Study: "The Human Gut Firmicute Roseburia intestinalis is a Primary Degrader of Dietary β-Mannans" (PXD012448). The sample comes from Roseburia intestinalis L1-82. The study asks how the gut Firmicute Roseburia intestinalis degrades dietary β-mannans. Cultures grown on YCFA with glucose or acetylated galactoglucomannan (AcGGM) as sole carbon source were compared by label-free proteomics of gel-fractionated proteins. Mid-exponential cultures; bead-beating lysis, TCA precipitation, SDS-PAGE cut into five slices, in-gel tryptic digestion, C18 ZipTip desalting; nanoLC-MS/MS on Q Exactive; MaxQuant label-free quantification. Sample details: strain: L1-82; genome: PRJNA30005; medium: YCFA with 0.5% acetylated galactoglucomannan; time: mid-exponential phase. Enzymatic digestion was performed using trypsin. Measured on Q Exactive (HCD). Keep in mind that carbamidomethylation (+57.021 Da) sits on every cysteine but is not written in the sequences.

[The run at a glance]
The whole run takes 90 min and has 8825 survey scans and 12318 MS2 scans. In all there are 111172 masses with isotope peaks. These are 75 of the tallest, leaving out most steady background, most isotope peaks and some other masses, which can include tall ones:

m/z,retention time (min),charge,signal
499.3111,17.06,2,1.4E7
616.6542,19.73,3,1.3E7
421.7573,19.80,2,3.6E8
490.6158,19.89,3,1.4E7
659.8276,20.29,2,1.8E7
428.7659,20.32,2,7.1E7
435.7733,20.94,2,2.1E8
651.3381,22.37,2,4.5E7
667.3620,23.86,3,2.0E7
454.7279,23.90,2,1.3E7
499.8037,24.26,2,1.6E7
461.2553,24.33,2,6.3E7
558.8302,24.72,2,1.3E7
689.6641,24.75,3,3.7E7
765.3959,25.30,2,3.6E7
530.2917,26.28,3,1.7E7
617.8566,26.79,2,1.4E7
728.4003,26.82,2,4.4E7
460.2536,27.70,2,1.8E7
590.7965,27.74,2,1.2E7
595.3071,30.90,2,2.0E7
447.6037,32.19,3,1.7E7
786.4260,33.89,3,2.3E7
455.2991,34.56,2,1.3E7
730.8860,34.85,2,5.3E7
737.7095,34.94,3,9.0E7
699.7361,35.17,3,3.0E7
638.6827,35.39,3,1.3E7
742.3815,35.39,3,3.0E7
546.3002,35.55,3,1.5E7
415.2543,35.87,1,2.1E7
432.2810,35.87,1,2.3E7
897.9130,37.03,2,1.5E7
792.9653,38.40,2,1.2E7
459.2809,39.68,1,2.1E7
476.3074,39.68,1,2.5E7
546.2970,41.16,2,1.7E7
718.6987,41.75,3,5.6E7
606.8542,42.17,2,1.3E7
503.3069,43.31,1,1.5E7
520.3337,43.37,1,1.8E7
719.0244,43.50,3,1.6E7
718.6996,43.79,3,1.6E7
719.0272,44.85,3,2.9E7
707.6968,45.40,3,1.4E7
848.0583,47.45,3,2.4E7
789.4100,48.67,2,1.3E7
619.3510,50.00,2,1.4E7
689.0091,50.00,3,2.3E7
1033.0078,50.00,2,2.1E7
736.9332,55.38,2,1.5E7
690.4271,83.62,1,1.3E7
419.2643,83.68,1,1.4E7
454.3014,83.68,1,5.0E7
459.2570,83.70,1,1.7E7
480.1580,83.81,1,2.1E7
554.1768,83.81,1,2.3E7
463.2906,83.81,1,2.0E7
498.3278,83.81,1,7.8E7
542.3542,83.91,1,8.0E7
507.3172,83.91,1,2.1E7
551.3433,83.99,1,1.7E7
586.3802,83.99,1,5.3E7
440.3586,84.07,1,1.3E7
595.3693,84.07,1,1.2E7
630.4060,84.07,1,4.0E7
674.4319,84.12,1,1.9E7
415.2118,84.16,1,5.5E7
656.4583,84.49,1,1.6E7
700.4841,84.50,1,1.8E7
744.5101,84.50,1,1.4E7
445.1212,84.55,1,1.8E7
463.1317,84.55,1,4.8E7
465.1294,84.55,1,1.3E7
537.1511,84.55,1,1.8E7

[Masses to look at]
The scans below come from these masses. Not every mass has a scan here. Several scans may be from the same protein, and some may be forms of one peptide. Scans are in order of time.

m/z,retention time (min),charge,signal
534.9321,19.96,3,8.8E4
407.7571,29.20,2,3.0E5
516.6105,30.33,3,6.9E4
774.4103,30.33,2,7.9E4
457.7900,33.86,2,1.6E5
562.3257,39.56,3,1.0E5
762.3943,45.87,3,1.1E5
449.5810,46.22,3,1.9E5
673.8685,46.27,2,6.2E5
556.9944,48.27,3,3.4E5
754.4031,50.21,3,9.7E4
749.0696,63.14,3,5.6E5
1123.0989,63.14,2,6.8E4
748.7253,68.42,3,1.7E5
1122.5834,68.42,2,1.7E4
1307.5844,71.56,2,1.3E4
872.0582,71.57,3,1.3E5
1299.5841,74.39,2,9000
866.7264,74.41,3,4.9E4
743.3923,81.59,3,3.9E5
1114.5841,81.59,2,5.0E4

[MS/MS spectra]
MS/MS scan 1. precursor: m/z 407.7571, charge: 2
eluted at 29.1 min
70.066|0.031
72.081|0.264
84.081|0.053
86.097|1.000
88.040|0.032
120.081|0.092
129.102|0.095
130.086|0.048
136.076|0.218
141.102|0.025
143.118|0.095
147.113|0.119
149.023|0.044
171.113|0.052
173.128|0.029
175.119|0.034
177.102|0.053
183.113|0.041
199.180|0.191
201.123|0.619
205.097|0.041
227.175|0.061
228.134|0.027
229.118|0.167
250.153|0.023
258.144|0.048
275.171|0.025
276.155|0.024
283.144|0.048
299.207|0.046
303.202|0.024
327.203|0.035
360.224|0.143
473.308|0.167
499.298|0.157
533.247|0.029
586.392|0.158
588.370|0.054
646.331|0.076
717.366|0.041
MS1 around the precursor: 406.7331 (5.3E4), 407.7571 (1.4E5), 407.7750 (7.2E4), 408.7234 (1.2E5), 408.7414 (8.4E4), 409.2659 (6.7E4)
Possible sequences:
#1 DLIIGGVK 99%
Protein: 2-C-methyl-D-erythritol 2,4-cyclodiphosphate synthase (ispF, C7G6V0)
Fragment ions:
70.066|0.031 unassigned
72.081|0.264 imm(V)
84.081|0.053 imm(K-NH3)
86.097|1.000 imm(L/I)
88.040|0.032 a1
120.081|0.092 unassigned
129.102|0.095 y1-H2O
130.086|0.048 y1-NH3
136.076|0.218 unassigned
141.102|0.025 unassigned
143.118|0.095 IG-CO internal
147.113|0.119 y1
149.023|0.044 unassigned
171.113|0.052 IG internal
173.128|0.029 unassigned
175.119|0.034 unassigned
177.102|0.053 unassigned
183.113|0.041 unassigned
199.180|0.191 LI-CO internal
201.123|0.619 a2
205.097|0.041 unassigned
227.175|0.061 LI internal
228.134|0.027 IGG internal
229.118|0.167 b2
250.153|0.023 unassigned
258.144|0.048 unassigned
275.171|0.025 unassigned
276.155|0.024 unassigned
283.144|0.048 unassigned
299.207|0.046 unassigned
303.202|0.024 y3
327.203|0.035 IGGV internal
360.224|0.143 y4
473.308|0.167 y5
499.298|0.157 unassigned
533.247|0.029 unassigned
586.392|0.158 y6
588.370|0.054 unassigned
646.331|0.076 unassigned
717.366|0.041 unassigned

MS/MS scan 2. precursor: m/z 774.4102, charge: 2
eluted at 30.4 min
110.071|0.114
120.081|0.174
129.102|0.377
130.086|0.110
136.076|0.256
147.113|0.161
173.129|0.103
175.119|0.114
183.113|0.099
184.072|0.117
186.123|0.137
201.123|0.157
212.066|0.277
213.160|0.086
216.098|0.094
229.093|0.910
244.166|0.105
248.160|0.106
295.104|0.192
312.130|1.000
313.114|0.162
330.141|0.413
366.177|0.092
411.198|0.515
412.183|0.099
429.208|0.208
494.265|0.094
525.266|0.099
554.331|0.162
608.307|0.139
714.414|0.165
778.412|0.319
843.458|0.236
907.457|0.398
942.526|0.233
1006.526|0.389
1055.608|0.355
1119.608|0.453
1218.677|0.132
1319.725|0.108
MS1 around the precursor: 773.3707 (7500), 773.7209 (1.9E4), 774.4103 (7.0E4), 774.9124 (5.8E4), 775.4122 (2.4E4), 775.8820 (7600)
Possible sequences:
#1 NNTVLVEGINM(+15.99)VTK 99%
Protein: Large ribosomal subunit protein uL24 (rplX, C7GCZ4)
Fragment ions:
110.071|0.114 unassigned
120.081|0.174 unassigned
129.102|0.377 y1-H2O
130.086|0.110 y1-NH3
136.076|0.256 unassigned
147.113|0.161 y1
173.129|0.103 TV-CO internal
175.119|0.114 unassigned
183.113|0.099 TV-H2O internal
184.072|0.117 unassigned
186.123|0.137 unassigned
201.123|0.157 TV internal
212.066|0.277 b2-NH3
213.160|0.086 VL internal
216.098|0.094 NT internal
229.093|0.910 b2
244.166|0.105 unassigned
248.160|0.106 y2
295.104|0.192 unassigned
312.130|1.000 b3-H2O
313.114|0.162 b3-NH3
330.141|0.413 b3
366.177|0.092 unassigned
411.198|0.515 b4-H2O
412.183|0.099 b4-NH3
429.208|0.208 b4
494.265|0.094 y4
525.266|0.099 b5-NH3
554.331|0.162 unassigned
608.307|0.139 y5
714.414|0.165 y7-CH4SO
778.412|0.319 y7
843.458|0.236 y8-CH4SO
907.457|0.398 y8
942.526|0.233 y9-CH4SO
1006.526|0.389 y9
1055.608|0.355 y10-CH4SO
1119.608|0.453 y10
1218.677|0.132 y11
1319.725|0.108 y12

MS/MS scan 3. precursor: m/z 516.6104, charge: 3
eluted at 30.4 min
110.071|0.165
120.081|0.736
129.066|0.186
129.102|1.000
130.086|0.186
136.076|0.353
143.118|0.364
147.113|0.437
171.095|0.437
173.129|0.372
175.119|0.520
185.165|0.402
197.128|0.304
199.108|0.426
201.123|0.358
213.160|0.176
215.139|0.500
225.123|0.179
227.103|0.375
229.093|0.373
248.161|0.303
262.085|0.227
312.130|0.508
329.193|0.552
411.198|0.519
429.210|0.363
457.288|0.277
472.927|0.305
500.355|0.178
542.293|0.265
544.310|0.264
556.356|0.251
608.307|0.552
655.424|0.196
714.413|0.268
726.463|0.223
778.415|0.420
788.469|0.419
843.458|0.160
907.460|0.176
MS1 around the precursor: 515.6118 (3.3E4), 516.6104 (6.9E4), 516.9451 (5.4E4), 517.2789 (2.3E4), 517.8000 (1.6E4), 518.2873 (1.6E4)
Same neutral mass as scan 2, at another charge and at about the same time. Recurring here: scan 2's b2, b4, y1, y2, y5, y7 and y8.
Possible sequences:
#1 NNTVLVEGINM(+15.99)VTK 99%
Protein: Large ribosomal subunit protein uL24 (rplX, C7GCZ4)
Fragment ions:
110.071|0.165 unassigned
120.081|0.736 unassigned
129.066|0.186 unassigned
129.102|1.000 y1-H2O
130.086|0.186 y1-NH3
136.076|0.353 unassigned
143.118|0.364 unassigned
147.113|0.437 y1
171.095|0.437 unassigned
173.129|0.372 unassigned
175.119|0.520 unassigned
185.165|0.402 unassigned
197.128|0.304 unassigned
199.108|0.426 unassigned
201.123|0.358 unassigned
213.160|0.176 unassigned
215.139|0.500 unassigned
225.123|0.179 unassigned
227.103|0.375 unassigned
229.093|0.373 b2
248.161|0.303 y2
262.085|0.227 unassigned
312.130|0.508 b3-H2O
329.193|0.552 unassigned
411.198|0.519 b4-H2O
429.210|0.363 b4
457.288|0.277 unassigned
472.927|0.305 unassigned
500.355|0.178 unassigned
542.293|0.265 b5
544.310|0.264 y5-CH4SO
556.356|0.251 unassigned
608.307|0.552 y5
655.424|0.196 unassigned
714.413|0.268 y7-CH4SO
726.463|0.223 unassigned
778.415|0.420 y7
788.469|0.419 unassigned
843.458|0.160 y8-CH4SO
907.460|0.176 y8

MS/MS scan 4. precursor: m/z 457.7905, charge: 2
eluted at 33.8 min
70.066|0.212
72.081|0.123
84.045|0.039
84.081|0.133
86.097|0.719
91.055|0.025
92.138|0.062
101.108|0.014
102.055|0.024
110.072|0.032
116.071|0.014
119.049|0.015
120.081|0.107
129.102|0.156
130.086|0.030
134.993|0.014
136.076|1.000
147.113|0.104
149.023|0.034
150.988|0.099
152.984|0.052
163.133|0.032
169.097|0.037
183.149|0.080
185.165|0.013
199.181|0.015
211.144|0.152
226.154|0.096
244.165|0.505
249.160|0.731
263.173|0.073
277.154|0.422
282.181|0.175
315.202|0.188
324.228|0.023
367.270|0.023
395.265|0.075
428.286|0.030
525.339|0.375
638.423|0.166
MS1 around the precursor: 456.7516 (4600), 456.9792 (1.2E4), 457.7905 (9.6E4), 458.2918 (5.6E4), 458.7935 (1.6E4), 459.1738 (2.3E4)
Possible sequences:
#1 YLIPLAPK 99%
Protein: Adenylate cyclase (RIL182_03257, C7G7B5)
Fragment ions:
70.066|0.212 imm(P)
72.081|0.123 unassigned
84.045|0.039 unassigned
84.081|0.133 imm(K-NH3)
86.097|0.719 imm(L/I)
91.055|0.025 unassigned
92.138|0.062 unassigned
101.108|0.014 imm(K)
102.055|0.024 unassigned
110.072|0.032 unassigned
116.071|0.014 unassigned
119.049|0.015 unassigned
120.081|0.107 unassigned
129.102|0.156 y1-H2O
130.086|0.030 y1-NH3
134.993|0.014 unassigned
136.076|1.000 imm(Y)
147.113|0.104 y1
149.023|0.034 unassigned
150.988|0.099 unassigned
152.984|0.052 unassigned
163.133|0.032 unassigned
169.097|0.037 AP internal
183.149|0.080 IP-CO internal
185.165|0.013 unassigned
199.181|0.015 unassigned
211.144|0.152 IP internal
226.154|0.096 y2-H2O
244.165|0.505 y2
249.160|0.731 a2
263.173|0.073 y5 2+
277.154|0.422 b2
282.181|0.175 PLA internal
315.202|0.188 y3
324.228|0.023 LIP internal
367.270|0.023 unassigned
395.265|0.075 IPLA internal
428.286|0.030 y4
525.339|0.375 y5
638.423|0.166 y6

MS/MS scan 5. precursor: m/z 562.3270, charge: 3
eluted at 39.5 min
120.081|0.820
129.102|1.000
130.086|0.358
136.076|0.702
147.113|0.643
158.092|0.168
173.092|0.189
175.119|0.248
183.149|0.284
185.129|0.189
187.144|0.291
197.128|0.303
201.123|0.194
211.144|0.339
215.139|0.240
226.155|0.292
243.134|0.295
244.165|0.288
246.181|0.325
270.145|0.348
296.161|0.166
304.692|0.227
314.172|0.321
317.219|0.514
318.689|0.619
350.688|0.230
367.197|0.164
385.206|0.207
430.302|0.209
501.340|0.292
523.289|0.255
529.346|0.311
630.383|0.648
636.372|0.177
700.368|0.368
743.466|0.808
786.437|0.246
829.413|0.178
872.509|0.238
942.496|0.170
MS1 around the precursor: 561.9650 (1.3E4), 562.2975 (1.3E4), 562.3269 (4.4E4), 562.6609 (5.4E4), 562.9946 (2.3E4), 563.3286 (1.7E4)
Possible sequences:
#1 LPKDVM(+15.99)LEIEAIAVK 99%
Protein: Putative endoribonuclease L-PSP (RIL182_00607, C7G5B3)
Fragment ions:
120.081|0.820 unassigned
129.102|1.000 y1-H2O
130.086|0.358 y1-NH3
136.076|0.702 unassigned
147.113|0.643 y1
158.092|0.168 unassigned
173.092|0.189 unassigned
175.119|0.248 unassigned
183.149|0.284 a2
185.129|0.189 AI internal
187.144|0.291 unassigned
197.128|0.303 unassigned
201.123|0.194 unassigned
211.144|0.339 b2
215.139|0.240 LE-CO internal
226.155|0.292 PK internal
243.134|0.295 LE internal
244.165|0.288 unassigned
246.181|0.325 y2
270.145|0.348 unassigned
296.161|0.166 IEA-H2O internal
304.692|0.227 unassigned
314.172|0.321 IEA internal
317.219|0.514 y3
318.689|0.619 unassigned
350.688|0.230 b6 2+
367.197|0.164 unassigned
385.206|0.207 EAIA internal
430.302|0.209 y4
501.340|0.292 y5
523.289|0.255 unassigned
529.346|0.311 unassigned
630.383|0.648 y6
636.372|0.177 b6-CH4SO
700.368|0.368 b6
743.466|0.808 y7
786.437|0.246 y14 2+
829.413|0.178 unassigned
872.509|0.238 y8
942.496|0.170 b8

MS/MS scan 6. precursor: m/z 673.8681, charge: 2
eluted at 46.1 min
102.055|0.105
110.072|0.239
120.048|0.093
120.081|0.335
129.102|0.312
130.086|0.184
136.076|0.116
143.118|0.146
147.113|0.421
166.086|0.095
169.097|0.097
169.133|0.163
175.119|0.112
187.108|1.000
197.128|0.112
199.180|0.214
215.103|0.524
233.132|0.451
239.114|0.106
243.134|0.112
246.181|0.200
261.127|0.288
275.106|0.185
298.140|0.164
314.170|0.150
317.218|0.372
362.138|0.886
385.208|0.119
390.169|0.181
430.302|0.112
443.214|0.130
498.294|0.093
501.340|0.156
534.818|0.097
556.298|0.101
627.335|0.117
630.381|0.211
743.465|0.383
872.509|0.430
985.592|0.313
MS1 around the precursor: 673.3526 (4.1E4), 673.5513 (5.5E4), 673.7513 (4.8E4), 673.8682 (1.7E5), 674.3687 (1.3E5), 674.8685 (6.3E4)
Compared with scan 5, the neutral mass is about 338.24 Da lighter. Shared peaks include scan 5's y1, y2, y3, y4, y5, y6, y7 and y8. Moved by the same mass: scan 5's b6 to 362.138 (b3 here).
Possible sequences:
#1 DVM(+15.99)LEIEAIAVK 99%
Protein: Putative endoribonuclease L-PSP (RIL182_00607, C7G5B3)
Fragment ions:
102.055|0.105 imm(E)
110.072|0.239 unassigned
120.048|0.093 unassigned
120.081|0.335 unassigned
129.102|0.312 y1-H2O
130.086|0.184 y1-NH3
136.076|0.116 unassigned
143.118|0.146 unassigned
147.113|0.421 y1
166.086|0.095 unassigned
169.097|0.097 unassigned
169.133|0.163 unassigned
175.119|0.112 unassigned
187.108|1.000 a2
197.128|0.112 unassigned
199.180|0.214 unassigned
215.103|0.524 b2
233.132|0.451 M(+15.99)L-CO internal
239.114|0.106 unassigned
243.134|0.112 LE internal
246.181|0.200 y2
261.127|0.288 M(+15.99)L internal
275.106|0.185 unassigned
298.140|0.164 b3-CH4SO
314.170|0.150 IEA internal
317.218|0.372 y3
362.138|0.886 b3
385.208|0.119 EAIA internal
390.169|0.181 M(+15.99)LE internal
430.302|0.112 y4
443.214|0.130 EIEA internal
498.294|0.093 unassigned
501.340|0.156 y5
534.818|0.097 unassigned
556.298|0.101 unassigned
627.335|0.117 unassigned
630.381|0.211 y6
743.465|0.383 y7
872.509|0.430 y8
985.592|0.313 y9

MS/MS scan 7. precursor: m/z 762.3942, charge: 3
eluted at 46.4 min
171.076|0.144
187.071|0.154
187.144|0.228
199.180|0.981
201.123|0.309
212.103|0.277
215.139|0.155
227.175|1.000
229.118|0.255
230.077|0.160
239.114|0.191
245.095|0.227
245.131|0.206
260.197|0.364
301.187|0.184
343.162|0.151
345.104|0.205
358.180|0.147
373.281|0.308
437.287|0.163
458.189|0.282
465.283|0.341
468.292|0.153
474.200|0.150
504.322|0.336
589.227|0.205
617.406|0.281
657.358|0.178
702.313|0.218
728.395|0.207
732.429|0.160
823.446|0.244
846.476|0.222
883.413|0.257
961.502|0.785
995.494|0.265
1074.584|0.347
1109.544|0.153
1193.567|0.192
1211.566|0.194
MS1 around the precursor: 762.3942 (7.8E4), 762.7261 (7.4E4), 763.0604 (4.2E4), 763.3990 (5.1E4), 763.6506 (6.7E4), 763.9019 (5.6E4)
Possible sequences: no reliable match

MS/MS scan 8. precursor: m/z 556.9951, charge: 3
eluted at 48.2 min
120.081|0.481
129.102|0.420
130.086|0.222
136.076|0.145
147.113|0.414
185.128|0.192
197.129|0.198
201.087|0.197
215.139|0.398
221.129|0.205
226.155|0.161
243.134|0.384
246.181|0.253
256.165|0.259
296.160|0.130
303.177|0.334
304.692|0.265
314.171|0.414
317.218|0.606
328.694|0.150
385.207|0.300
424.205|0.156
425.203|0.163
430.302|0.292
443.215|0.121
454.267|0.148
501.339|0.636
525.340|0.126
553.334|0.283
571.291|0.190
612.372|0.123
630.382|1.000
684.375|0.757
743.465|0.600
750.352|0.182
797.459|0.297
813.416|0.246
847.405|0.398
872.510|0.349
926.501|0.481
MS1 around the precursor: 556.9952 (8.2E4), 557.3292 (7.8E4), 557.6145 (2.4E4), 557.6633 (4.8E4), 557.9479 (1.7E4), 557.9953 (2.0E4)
Relative to scan 5, this peptide measures about 16.00 Da lighter. The peaks in common include scan 5's y1, y2, y3, y4, y5, y6, y7 and y8. Shifted by that mass: that scan's b6 to 684.375, b8 to 926.501.
Possible sequences:
#1 LPKDVMLEIEAIAVK 99%
Protein: Putative endoribonuclease L-PSP (RIL182_00607, C7G5B3)
Fragment ions:
120.081|0.481 unassigned
129.102|0.420 y1-H2O
130.086|0.222 y1-NH3
136.076|0.145 unassigned
147.113|0.414 y1
185.128|0.192 AI internal
197.129|0.198 unassigned
201.087|0.197 EA internal
215.139|0.398 LE-CO internal
221.129|0.205 unassigned
226.155|0.161 PK internal
243.134|0.384 LE internal
246.181|0.253 y2
256.165|0.259 AIA internal
296.160|0.130 IEA-H2O internal
303.177|0.334 unassigned
304.692|0.265 unassigned
314.171|0.414 IEA internal
317.218|0.606 y3
328.694|0.150 unassigned
385.207|0.300 EAIA internal
424.205|0.156 unassigned
425.203|0.163 unassigned
430.302|0.292 y4
443.215|0.121 EIEA internal
454.267|0.148 b4
501.339|0.636 y5
525.340|0.126 a5
553.334|0.283 b5
571.291|0.190 PKDVM internal
612.372|0.123 y6-H2O
630.382|1.000 y6
684.375|0.757 b6
743.465|0.600 y7
750.352|0.182 unassigned
797.459|0.297 b7
813.416|0.246 unassigned
847.405|0.398 unassigned
872.510|0.349 y8
926.501|0.481 b8

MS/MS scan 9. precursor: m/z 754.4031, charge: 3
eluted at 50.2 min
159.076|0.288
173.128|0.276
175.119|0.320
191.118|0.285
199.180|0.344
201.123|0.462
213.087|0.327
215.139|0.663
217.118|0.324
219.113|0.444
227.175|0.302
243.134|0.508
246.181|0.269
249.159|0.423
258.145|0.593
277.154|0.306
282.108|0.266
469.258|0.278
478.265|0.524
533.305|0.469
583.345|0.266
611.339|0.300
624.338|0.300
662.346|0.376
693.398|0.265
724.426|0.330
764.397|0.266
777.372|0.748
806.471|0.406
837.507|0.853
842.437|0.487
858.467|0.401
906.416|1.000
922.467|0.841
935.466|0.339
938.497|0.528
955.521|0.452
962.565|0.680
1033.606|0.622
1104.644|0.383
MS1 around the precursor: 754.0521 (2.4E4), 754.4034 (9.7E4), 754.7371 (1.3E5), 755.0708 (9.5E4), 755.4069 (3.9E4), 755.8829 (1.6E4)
Possible sequences:
#1 QALTNLSNLLEAAGTSM(+15.99)ANVVK 90%
Protein: Putative endoribonuclease L-PSP (RIL182_00607, C7G5B3)
Fragment ions:
159.076|0.288 unassigned
173.128|0.276 y3 2+
175.119|0.320 unassigned
191.118|0.285 unassigned
199.180|0.344 unassigned
201.123|0.462 unassigned
213.087|0.327 unassigned
215.139|0.663 unassigned
217.118|0.324 unassigned
219.113|0.444 unassigned
227.175|0.302 unassigned
243.134|0.508 unassigned
246.181|0.269 y2
249.159|0.423 unassigned
258.145|0.593 unassigned
277.154|0.306 unassigned
282.108|0.266 unassigned
469.258|0.278 unassigned
478.265|0.524 unassigned
533.305|0.469 unassigned
583.345|0.266 unassigned
611.339|0.300 unassigned
624.338|0.300 b6-NH3
662.346|0.376 unassigned
693.398|0.265 unassigned
724.426|0.330 unassigned
764.397|0.266 y7
777.372|0.748 unassigned
806.471|0.406 unassigned
837.507|0.853 unassigned
842.437|0.487 b8
858.467|0.401 y9-CH4SO
906.416|1.000 unassigned
922.467|0.841 y9
935.466|0.339 unassigned
938.497|0.528 b9-NH3
955.521|0.452 b9
962.565|0.680 unassigned
1033.606|0.622 unassigned
1104.644|0.383 unassigned
Probable second peptide in the scan: TGVFAAGVLFGTAGIK, charge 2, m/z 754.93; its peaks: b2 159.076, b3 258.145, y7 693.398, y10 962.565, y11 1033.606, y12 1104.644

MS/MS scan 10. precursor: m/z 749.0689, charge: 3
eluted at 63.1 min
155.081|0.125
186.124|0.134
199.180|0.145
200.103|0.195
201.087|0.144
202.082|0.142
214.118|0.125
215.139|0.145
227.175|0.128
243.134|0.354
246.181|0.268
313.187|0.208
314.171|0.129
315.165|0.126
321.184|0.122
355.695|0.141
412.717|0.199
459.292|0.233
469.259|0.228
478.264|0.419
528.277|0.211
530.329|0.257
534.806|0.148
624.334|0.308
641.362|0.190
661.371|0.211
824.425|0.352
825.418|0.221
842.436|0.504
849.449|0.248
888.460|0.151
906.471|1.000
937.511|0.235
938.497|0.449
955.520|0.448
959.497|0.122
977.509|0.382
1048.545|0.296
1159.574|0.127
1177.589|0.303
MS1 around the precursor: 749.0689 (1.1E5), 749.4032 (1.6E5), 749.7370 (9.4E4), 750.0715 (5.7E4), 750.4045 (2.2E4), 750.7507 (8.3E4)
Compared with scan 9, the neutral mass is about 16.00 Da lighter. The peaks in common include scan 9's b8, b9 and y2. Moved by the same mass: scan 9's y9 to 906.471.
Possible sequences:
#1 QALTNLSNLLEAAGTSMANVVK 99%
Protein: Putative endoribonuclease L-PSP (RIL182_00607, C7G5B3)
Fragment ions:
155.081|0.125 unassigned
186.124|0.134 NV-CO internal
199.180|0.145 LL-CO internal
200.103|0.195 b2
201.087|0.144 EA internal
202.082|0.142 SN internal
214.118|0.125 NV internal
215.139|0.145 LT internal
227.175|0.128 LL internal
243.134|0.354 LE internal
246.181|0.268 y2
313.187|0.208 b3
314.171|0.129 LEA internal
315.165|0.126 NLS internal
321.184|0.122 unassigned
355.695|0.141 unassigned
412.717|0.199 unassigned
459.292|0.233 y4
469.259|0.228 unassigned
478.264|0.419 unassigned
528.277|0.211 b5
530.329|0.257 y5
534.806|0.148 unassigned
624.334|0.308 b6-NH3
641.362|0.190 b6
661.371|0.211 y6
824.425|0.352 b8-H2O
825.418|0.221 unassigned
842.436|0.504 b8
849.449|0.248 y8
888.460|0.151 y9-H2O
906.471|1.000 y9
937.511|0.235 b9-H2O
938.497|0.449 b9-NH3
955.520|0.448 b9
959.497|0.122 y10-H2O
977.509|0.382 y10
1048.545|0.296 y11
1159.574|0.127 y12-H2O
1177.589|0.303 y12

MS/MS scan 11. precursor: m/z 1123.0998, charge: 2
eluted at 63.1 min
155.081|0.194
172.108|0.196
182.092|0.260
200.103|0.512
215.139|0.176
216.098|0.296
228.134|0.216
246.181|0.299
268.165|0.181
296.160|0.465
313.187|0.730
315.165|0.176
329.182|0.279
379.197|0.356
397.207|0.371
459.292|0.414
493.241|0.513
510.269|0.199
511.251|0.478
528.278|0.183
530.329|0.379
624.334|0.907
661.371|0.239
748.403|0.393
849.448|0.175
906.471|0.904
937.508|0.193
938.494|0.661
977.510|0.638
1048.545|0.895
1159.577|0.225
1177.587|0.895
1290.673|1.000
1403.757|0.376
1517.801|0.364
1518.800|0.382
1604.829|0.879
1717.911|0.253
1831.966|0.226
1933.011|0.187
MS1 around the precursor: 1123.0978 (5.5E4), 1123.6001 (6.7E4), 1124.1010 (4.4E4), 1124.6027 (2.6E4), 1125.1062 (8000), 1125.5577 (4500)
The same neutral mass as scan 10, at another charge and at about the same time. Recurring here: scan 10's y4, y5, y6, y8, y9, y10, y11 and y12.
Possible sequences:
#1 QALTNLSNLLEAAGTSMANVVK 99%
Protein: Putative endoribonuclease L-PSP (RIL182_00607, C7G5B3)
Fragment ions:
155.081|0.194 unassigned
172.108|0.196 a2
182.092|0.260 b2-H2O
200.103|0.512 b2
215.139|0.176 LT internal
216.098|0.296 TN internal
228.134|0.216 NL internal
246.181|0.299 y2
268.165|0.181 unassigned
296.160|0.465 b3-NH3
313.187|0.730 b3
315.165|0.176 NLS internal
329.182|0.279 LTN internal
379.197|0.356 unassigned
397.207|0.371 b4-NH3
459.292|0.414 y4
493.241|0.513 unassigned
510.269|0.199 b5-H2O
511.251|0.478 b5-NH3
528.278|0.183 b5
530.329|0.379 y5
624.334|0.907 b6-NH3
661.371|0.239 y6
748.403|0.393 y7
849.448|0.175 y8
906.471|0.904 y9
937.508|0.193 b9-H2O
938.494|0.661 b9-NH3
977.510|0.638 y10
1048.545|0.895 y11
1159.577|0.225 y12-H2O
1177.587|0.895 y12
1290.673|1.000 y13
1403.757|0.376 y14
1517.801|0.364 y15
1518.800|0.382 y15 isotope
1604.829|0.879 y16
1717.911|0.253 y17
1831.966|0.226 y18
1933.011|0.187 y19

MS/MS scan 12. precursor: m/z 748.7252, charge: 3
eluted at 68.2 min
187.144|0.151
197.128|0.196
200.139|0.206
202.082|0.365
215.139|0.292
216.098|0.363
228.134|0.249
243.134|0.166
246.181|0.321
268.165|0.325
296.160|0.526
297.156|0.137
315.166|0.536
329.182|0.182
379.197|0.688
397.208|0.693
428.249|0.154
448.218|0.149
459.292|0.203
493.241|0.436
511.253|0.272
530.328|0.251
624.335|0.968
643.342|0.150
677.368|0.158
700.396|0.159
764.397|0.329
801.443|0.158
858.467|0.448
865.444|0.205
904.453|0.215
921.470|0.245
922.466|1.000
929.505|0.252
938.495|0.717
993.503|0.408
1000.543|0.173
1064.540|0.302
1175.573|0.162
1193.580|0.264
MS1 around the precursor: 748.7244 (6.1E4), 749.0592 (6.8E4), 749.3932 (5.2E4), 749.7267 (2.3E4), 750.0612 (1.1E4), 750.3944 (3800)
Relative to scan 9, this peptide measures about 17.03 Da lighter. Shared peaks include scan 9's y2, y7 and y9. Moved by the same mass: that scan's b9 to 938.495.
Possible sequences:
#1 (-17.03)-QALTNLSNLLEAAGTSM(+15.99)ANVVK 99%
Protein: Putative endoribonuclease L-PSP (RIL182_00607, C7G5B3)
Fragment ions:
187.144|0.151 LT-CO internal
197.128|0.196 LT-H2O internal
200.139|0.206 NL-CO internal
202.082|0.365 SN internal
215.139|0.292 LT internal
216.098|0.363 TN internal
228.134|0.249 NL internal
243.134|0.166 LE internal
246.181|0.321 y2
268.165|0.325 a3
296.160|0.526 b3
297.156|0.137 NLS-H2O internal
315.166|0.536 NLS internal
329.182|0.182 LTN internal
379.197|0.688 b4-H2O
397.208|0.693 b4
428.249|0.154 LSNL internal
448.218|0.149 unassigned
459.292|0.203 y4
493.241|0.436 b5-H2O
511.253|0.272 b5
530.328|0.251 y5
624.335|0.968 b6
643.342|0.150 unassigned
677.368|0.158 y6
700.396|0.159 y7-CH4SO
764.397|0.329 y7
801.443|0.158 y8-CH4SO
858.467|0.448 y9-CH4SO
865.444|0.205 y8
904.453|0.215 y9-H2O
921.470|0.245 b9-NH3
922.466|1.000 y9
929.505|0.252 y10-CH4SO
938.495|0.717 b9
993.503|0.408 y10
1000.543|0.173 y11-CH4SO
1064.540|0.302 y11
1175.573|0.162 y12-H2O
1193.580|0.264 y12

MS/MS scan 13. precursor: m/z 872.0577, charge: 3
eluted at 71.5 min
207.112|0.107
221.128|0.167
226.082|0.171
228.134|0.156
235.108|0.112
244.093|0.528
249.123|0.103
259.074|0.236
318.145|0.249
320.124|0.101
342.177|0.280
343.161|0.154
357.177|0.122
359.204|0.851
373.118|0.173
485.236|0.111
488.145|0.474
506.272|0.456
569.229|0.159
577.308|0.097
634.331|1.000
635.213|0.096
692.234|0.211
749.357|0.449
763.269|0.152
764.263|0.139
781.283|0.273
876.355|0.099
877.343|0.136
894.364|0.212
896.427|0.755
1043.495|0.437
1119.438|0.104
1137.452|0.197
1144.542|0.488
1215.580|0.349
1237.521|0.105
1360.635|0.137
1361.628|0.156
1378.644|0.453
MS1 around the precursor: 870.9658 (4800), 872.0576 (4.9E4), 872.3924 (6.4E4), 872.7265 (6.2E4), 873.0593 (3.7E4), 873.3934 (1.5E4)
Possible sequences:
#1 EM(+15.99)NDFGAINEVYATFFDGAFPSR 99%
Protein: Putative endoribonuclease L-PSP (RIL182_00607, C7G5B3)
Fragment ions:
207.112|0.107 YA-CO internal
221.128|0.167 TF-CO internal
226.082|0.171 NE-H2O internal
228.134|0.156 IN internal
235.108|0.112 YA internal
244.093|0.528 NE internal
249.123|0.103 TF internal
259.074|0.236 b2-H2O
318.145|0.249 unassigned
320.124|0.101 DFG internal
342.177|0.280 y3-NH3
343.161|0.154 NEV internal
357.177|0.122 INE internal
359.204|0.851 y3
373.118|0.173 b3-H2O
485.236|0.111 unassigned
488.145|0.474 b4-H2O
506.272|0.456 y4
569.229|0.159 unassigned
577.308|0.097 y5
634.331|1.000 y6
635.213|0.096 b5-H2O
692.234|0.211 b6-H2O
749.357|0.449 y7
763.269|0.152 b7-H2O
764.263|0.139 b7-NH3
781.283|0.273 b7
876.355|0.099 b8-H2O
877.343|0.136 b8-NH3
894.364|0.212 b8
896.427|0.755 y8
1043.495|0.437 y9
1119.438|0.104 b10-H2O
1137.452|0.197 b10
1144.542|0.488 y10
1215.580|0.349 y11
1237.521|0.105 unassigned
1360.635|0.137 y12-H2O
1361.628|0.156 y12-NH3
1378.644|0.453 y12

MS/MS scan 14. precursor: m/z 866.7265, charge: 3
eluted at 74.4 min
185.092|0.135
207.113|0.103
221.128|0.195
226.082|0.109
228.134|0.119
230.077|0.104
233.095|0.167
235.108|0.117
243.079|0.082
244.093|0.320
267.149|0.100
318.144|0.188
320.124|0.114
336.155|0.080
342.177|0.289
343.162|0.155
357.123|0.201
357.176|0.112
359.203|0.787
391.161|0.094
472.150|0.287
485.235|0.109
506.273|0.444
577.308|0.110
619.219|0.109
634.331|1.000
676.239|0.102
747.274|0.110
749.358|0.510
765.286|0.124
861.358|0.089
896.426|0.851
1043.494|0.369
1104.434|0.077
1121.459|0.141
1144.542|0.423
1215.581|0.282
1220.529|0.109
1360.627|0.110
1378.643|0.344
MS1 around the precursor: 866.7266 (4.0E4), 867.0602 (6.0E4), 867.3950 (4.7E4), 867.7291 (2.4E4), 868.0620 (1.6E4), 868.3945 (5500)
Compared with scan 13, the neutral mass is about 15.99 Da lighter. Recurring here: scan 13's y5, y6, y7, y8, y9, y10, y11 and y12. Shifted by that mass: scan 13's b7 to 765.286, b10 to 1121.459.
Possible sequences:
#1 EMNDFGAINEVYATFFDGAFPSR 99%
Protein: Putative endoribonuclease L-PSP (RIL182_00607, C7G5B3)
Fragment ions:
185.092|0.135 PS internal
207.113|0.103 YA-CO internal
221.128|0.195 unassigned
226.082|0.109 NE-H2O internal
228.134|0.119 IN internal
230.077|0.104 ND internal
233.095|0.167 a2
235.108|0.117 YA internal
243.079|0.082 b2-H2O
244.093|0.320 NE internal
267.149|0.100 unassigned
318.144|0.188 YAT-H2O internal
320.124|0.114 DFG internal
336.155|0.080 YAT internal
342.177|0.289 y3-NH3
343.162|0.155 NEV internal
357.123|0.201 b3-H2O
357.176|0.112 INE internal
359.203|0.787 y3
391.161|0.094 DFGA internal
472.150|0.287 b4-H2O
485.235|0.109 unassigned
506.273|0.444 y4
577.308|0.110 y5
619.219|0.109 b5-H2O
634.331|1.000 y6
676.239|0.102 b6-H2O
747.274|0.110 b7-H2O
749.358|0.510 y7
765.286|0.124 b7
861.358|0.089 unassigned
896.426|0.851 y8
1043.494|0.369 y9
1104.434|0.077 b10-NH3
1121.459|0.141 b10
1144.542|0.423 y10
1215.581|0.282 y11
1220.529|0.109 b11
1360.627|0.110 y12-H2O
1378.643|0.344 y12

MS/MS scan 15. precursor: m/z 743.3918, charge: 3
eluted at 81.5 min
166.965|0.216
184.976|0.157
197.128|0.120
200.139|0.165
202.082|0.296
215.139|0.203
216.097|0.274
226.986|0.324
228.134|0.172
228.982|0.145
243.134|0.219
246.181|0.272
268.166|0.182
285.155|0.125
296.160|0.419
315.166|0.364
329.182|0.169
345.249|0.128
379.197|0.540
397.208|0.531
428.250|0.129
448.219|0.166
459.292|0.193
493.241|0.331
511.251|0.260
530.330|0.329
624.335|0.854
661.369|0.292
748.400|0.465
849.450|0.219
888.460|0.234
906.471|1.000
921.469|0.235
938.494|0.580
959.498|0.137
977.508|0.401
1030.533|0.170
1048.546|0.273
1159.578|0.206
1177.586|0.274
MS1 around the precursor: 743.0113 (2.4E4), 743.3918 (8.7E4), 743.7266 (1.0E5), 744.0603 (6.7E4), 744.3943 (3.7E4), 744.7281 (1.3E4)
Against scan 12, the neutral mass is about 16.00 Da lighter. Shared peaks include that scan's b3, b4, b5, b6, b9, y2, y4 and y5. Shifted by that mass: scan 12's y6 to 661.369, y7 to 748.400, y8 to 849.450, y9 to 906.471, y10 to 977.508.
Possible sequences:
#1 (-17.03)-QALTNLSNLLEAAGTSMANVVK 99%
Protein: Putative endoribonuclease L-PSP (RIL182_00607, C7G5B3)
Fragment ions:
166.965|0.216 unassigned
184.976|0.157 unassigned
197.128|0.120 LT-H2O internal
200.139|0.165 NL-CO internal
202.082|0.296 SN internal
215.139|0.203 LT internal
216.097|0.274 TN internal
226.986|0.324 unassigned
228.134|0.172 NL internal
228.982|0.145 unassigned
243.134|0.219 LE internal
246.181|0.272 y2
268.166|0.182 a3
285.155|0.125 ANV internal
296.160|0.419 b3
315.166|0.364 NLS internal
329.182|0.169 LTN internal
345.249|0.128 y3
379.197|0.540 b4-H2O
397.208|0.531 b4
428.250|0.129 LSNL internal
448.219|0.166 unassigned
459.292|0.193 y4
493.241|0.331 b5-H2O
511.251|0.260 b5
530.330|0.329 y5
624.335|0.854 b6
661.369|0.292 y6
748.400|0.465 y7
849.450|0.219 y8
888.460|0.234 y9-H2O
906.471|1.000 y9
921.469|0.235 b9-NH3
938.494|0.580 b9
959.498|0.137 y10-H2O
977.508|0.401 y10
1030.533|0.170 y11-H2O
1048.546|0.273 y11
1159.578|0.206 y12-H2O
1177.586|0.274 y12

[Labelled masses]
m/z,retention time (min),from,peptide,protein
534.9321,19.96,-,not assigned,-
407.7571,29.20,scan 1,DLIIGGVK,ispF
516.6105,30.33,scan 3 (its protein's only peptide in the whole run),NNTVLVEGINM(+15.99)VTK,rplX (rests on one peptide)
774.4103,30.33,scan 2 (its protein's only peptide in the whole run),NNTVLVEGINM(+15.99)VTK,rplX (rests on one peptide)
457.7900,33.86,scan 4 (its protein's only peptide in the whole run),YLIPLAPK,Adenylate cyclase (C7G7B5) (rests on one peptide)
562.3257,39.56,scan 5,LPKDVM(+15.99)LEIEAIAVK,Putative endoribonuclease L-PSP (C7G5B3)
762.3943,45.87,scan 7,not assigned,-
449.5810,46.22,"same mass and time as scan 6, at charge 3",DVM(+15.99)LEIEAIAVK,Putative endoribonuclease L-PSP (C7G5B3)
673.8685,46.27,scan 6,DVM(+15.99)LEIEAIAVK,Putative endoribonuclease L-PSP (C7G5B3)
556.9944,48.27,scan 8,LPKDVMLEIEAIAVK,Putative endoribonuclease L-PSP (C7G5B3)
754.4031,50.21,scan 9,QALTNLSNLLEAAGTSM(+15.99)ANVVK,Putative endoribonuclease L-PSP (C7G5B3)
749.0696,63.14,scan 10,QALTNLSNLLEAAGTSMANVVK,Putative endoribonuclease L-PSP (C7G5B3)
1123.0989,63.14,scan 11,QALTNLSNLLEAAGTSMANVVK,Putative endoribonuclease L-PSP (C7G5B3)
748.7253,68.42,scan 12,(-17.03)-QALTNLSNLLEAAGTSM(+15.99)ANVVK,Putative endoribonuclease L-PSP (C7G5B3)
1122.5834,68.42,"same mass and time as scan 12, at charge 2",(-17.03)-QALTNLSNLLEAAGTSM(+15.99)ANVVK,Putative endoribonuclease L-PSP (C7G5B3)
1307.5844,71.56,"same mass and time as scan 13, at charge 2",EM(+15.99)NDFGAINEVYATFFDGAFPSR,Putative endoribonuclease L-PSP (C7G5B3)
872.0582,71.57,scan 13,EM(+15.99)NDFGAINEVYATFFDGAFPSR,Putative endoribonuclease L-PSP (C7G5B3)
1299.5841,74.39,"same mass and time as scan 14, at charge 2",EMNDFGAINEVYATFFDGAFPSR,Putative endoribonuclease L-PSP (C7G5B3)
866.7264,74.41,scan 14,EMNDFGAINEVYATFFDGAFPSR,Putative endoribonuclease L-PSP (C7G5B3)
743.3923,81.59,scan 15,(-17.03)-QALTNLSNLLEAAGTSMANVVK,Putative endoribonuclease L-PSP (C7G5B3)
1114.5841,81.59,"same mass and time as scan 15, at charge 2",(-17.03)-QALTNLSNLLEAAGTSMANVVK,Putative endoribonuclease L-PSP (C7G5B3)

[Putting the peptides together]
- Scans 5, 6, 8, 9, 10, 11, 12, 13, 14 and 15: 4 peptides of Putative endoribonuclease L-PSP (RIL182_00607, C7G5B3). These scans cover residues 52-73, 80-102 and 110-124 of its 124 residues.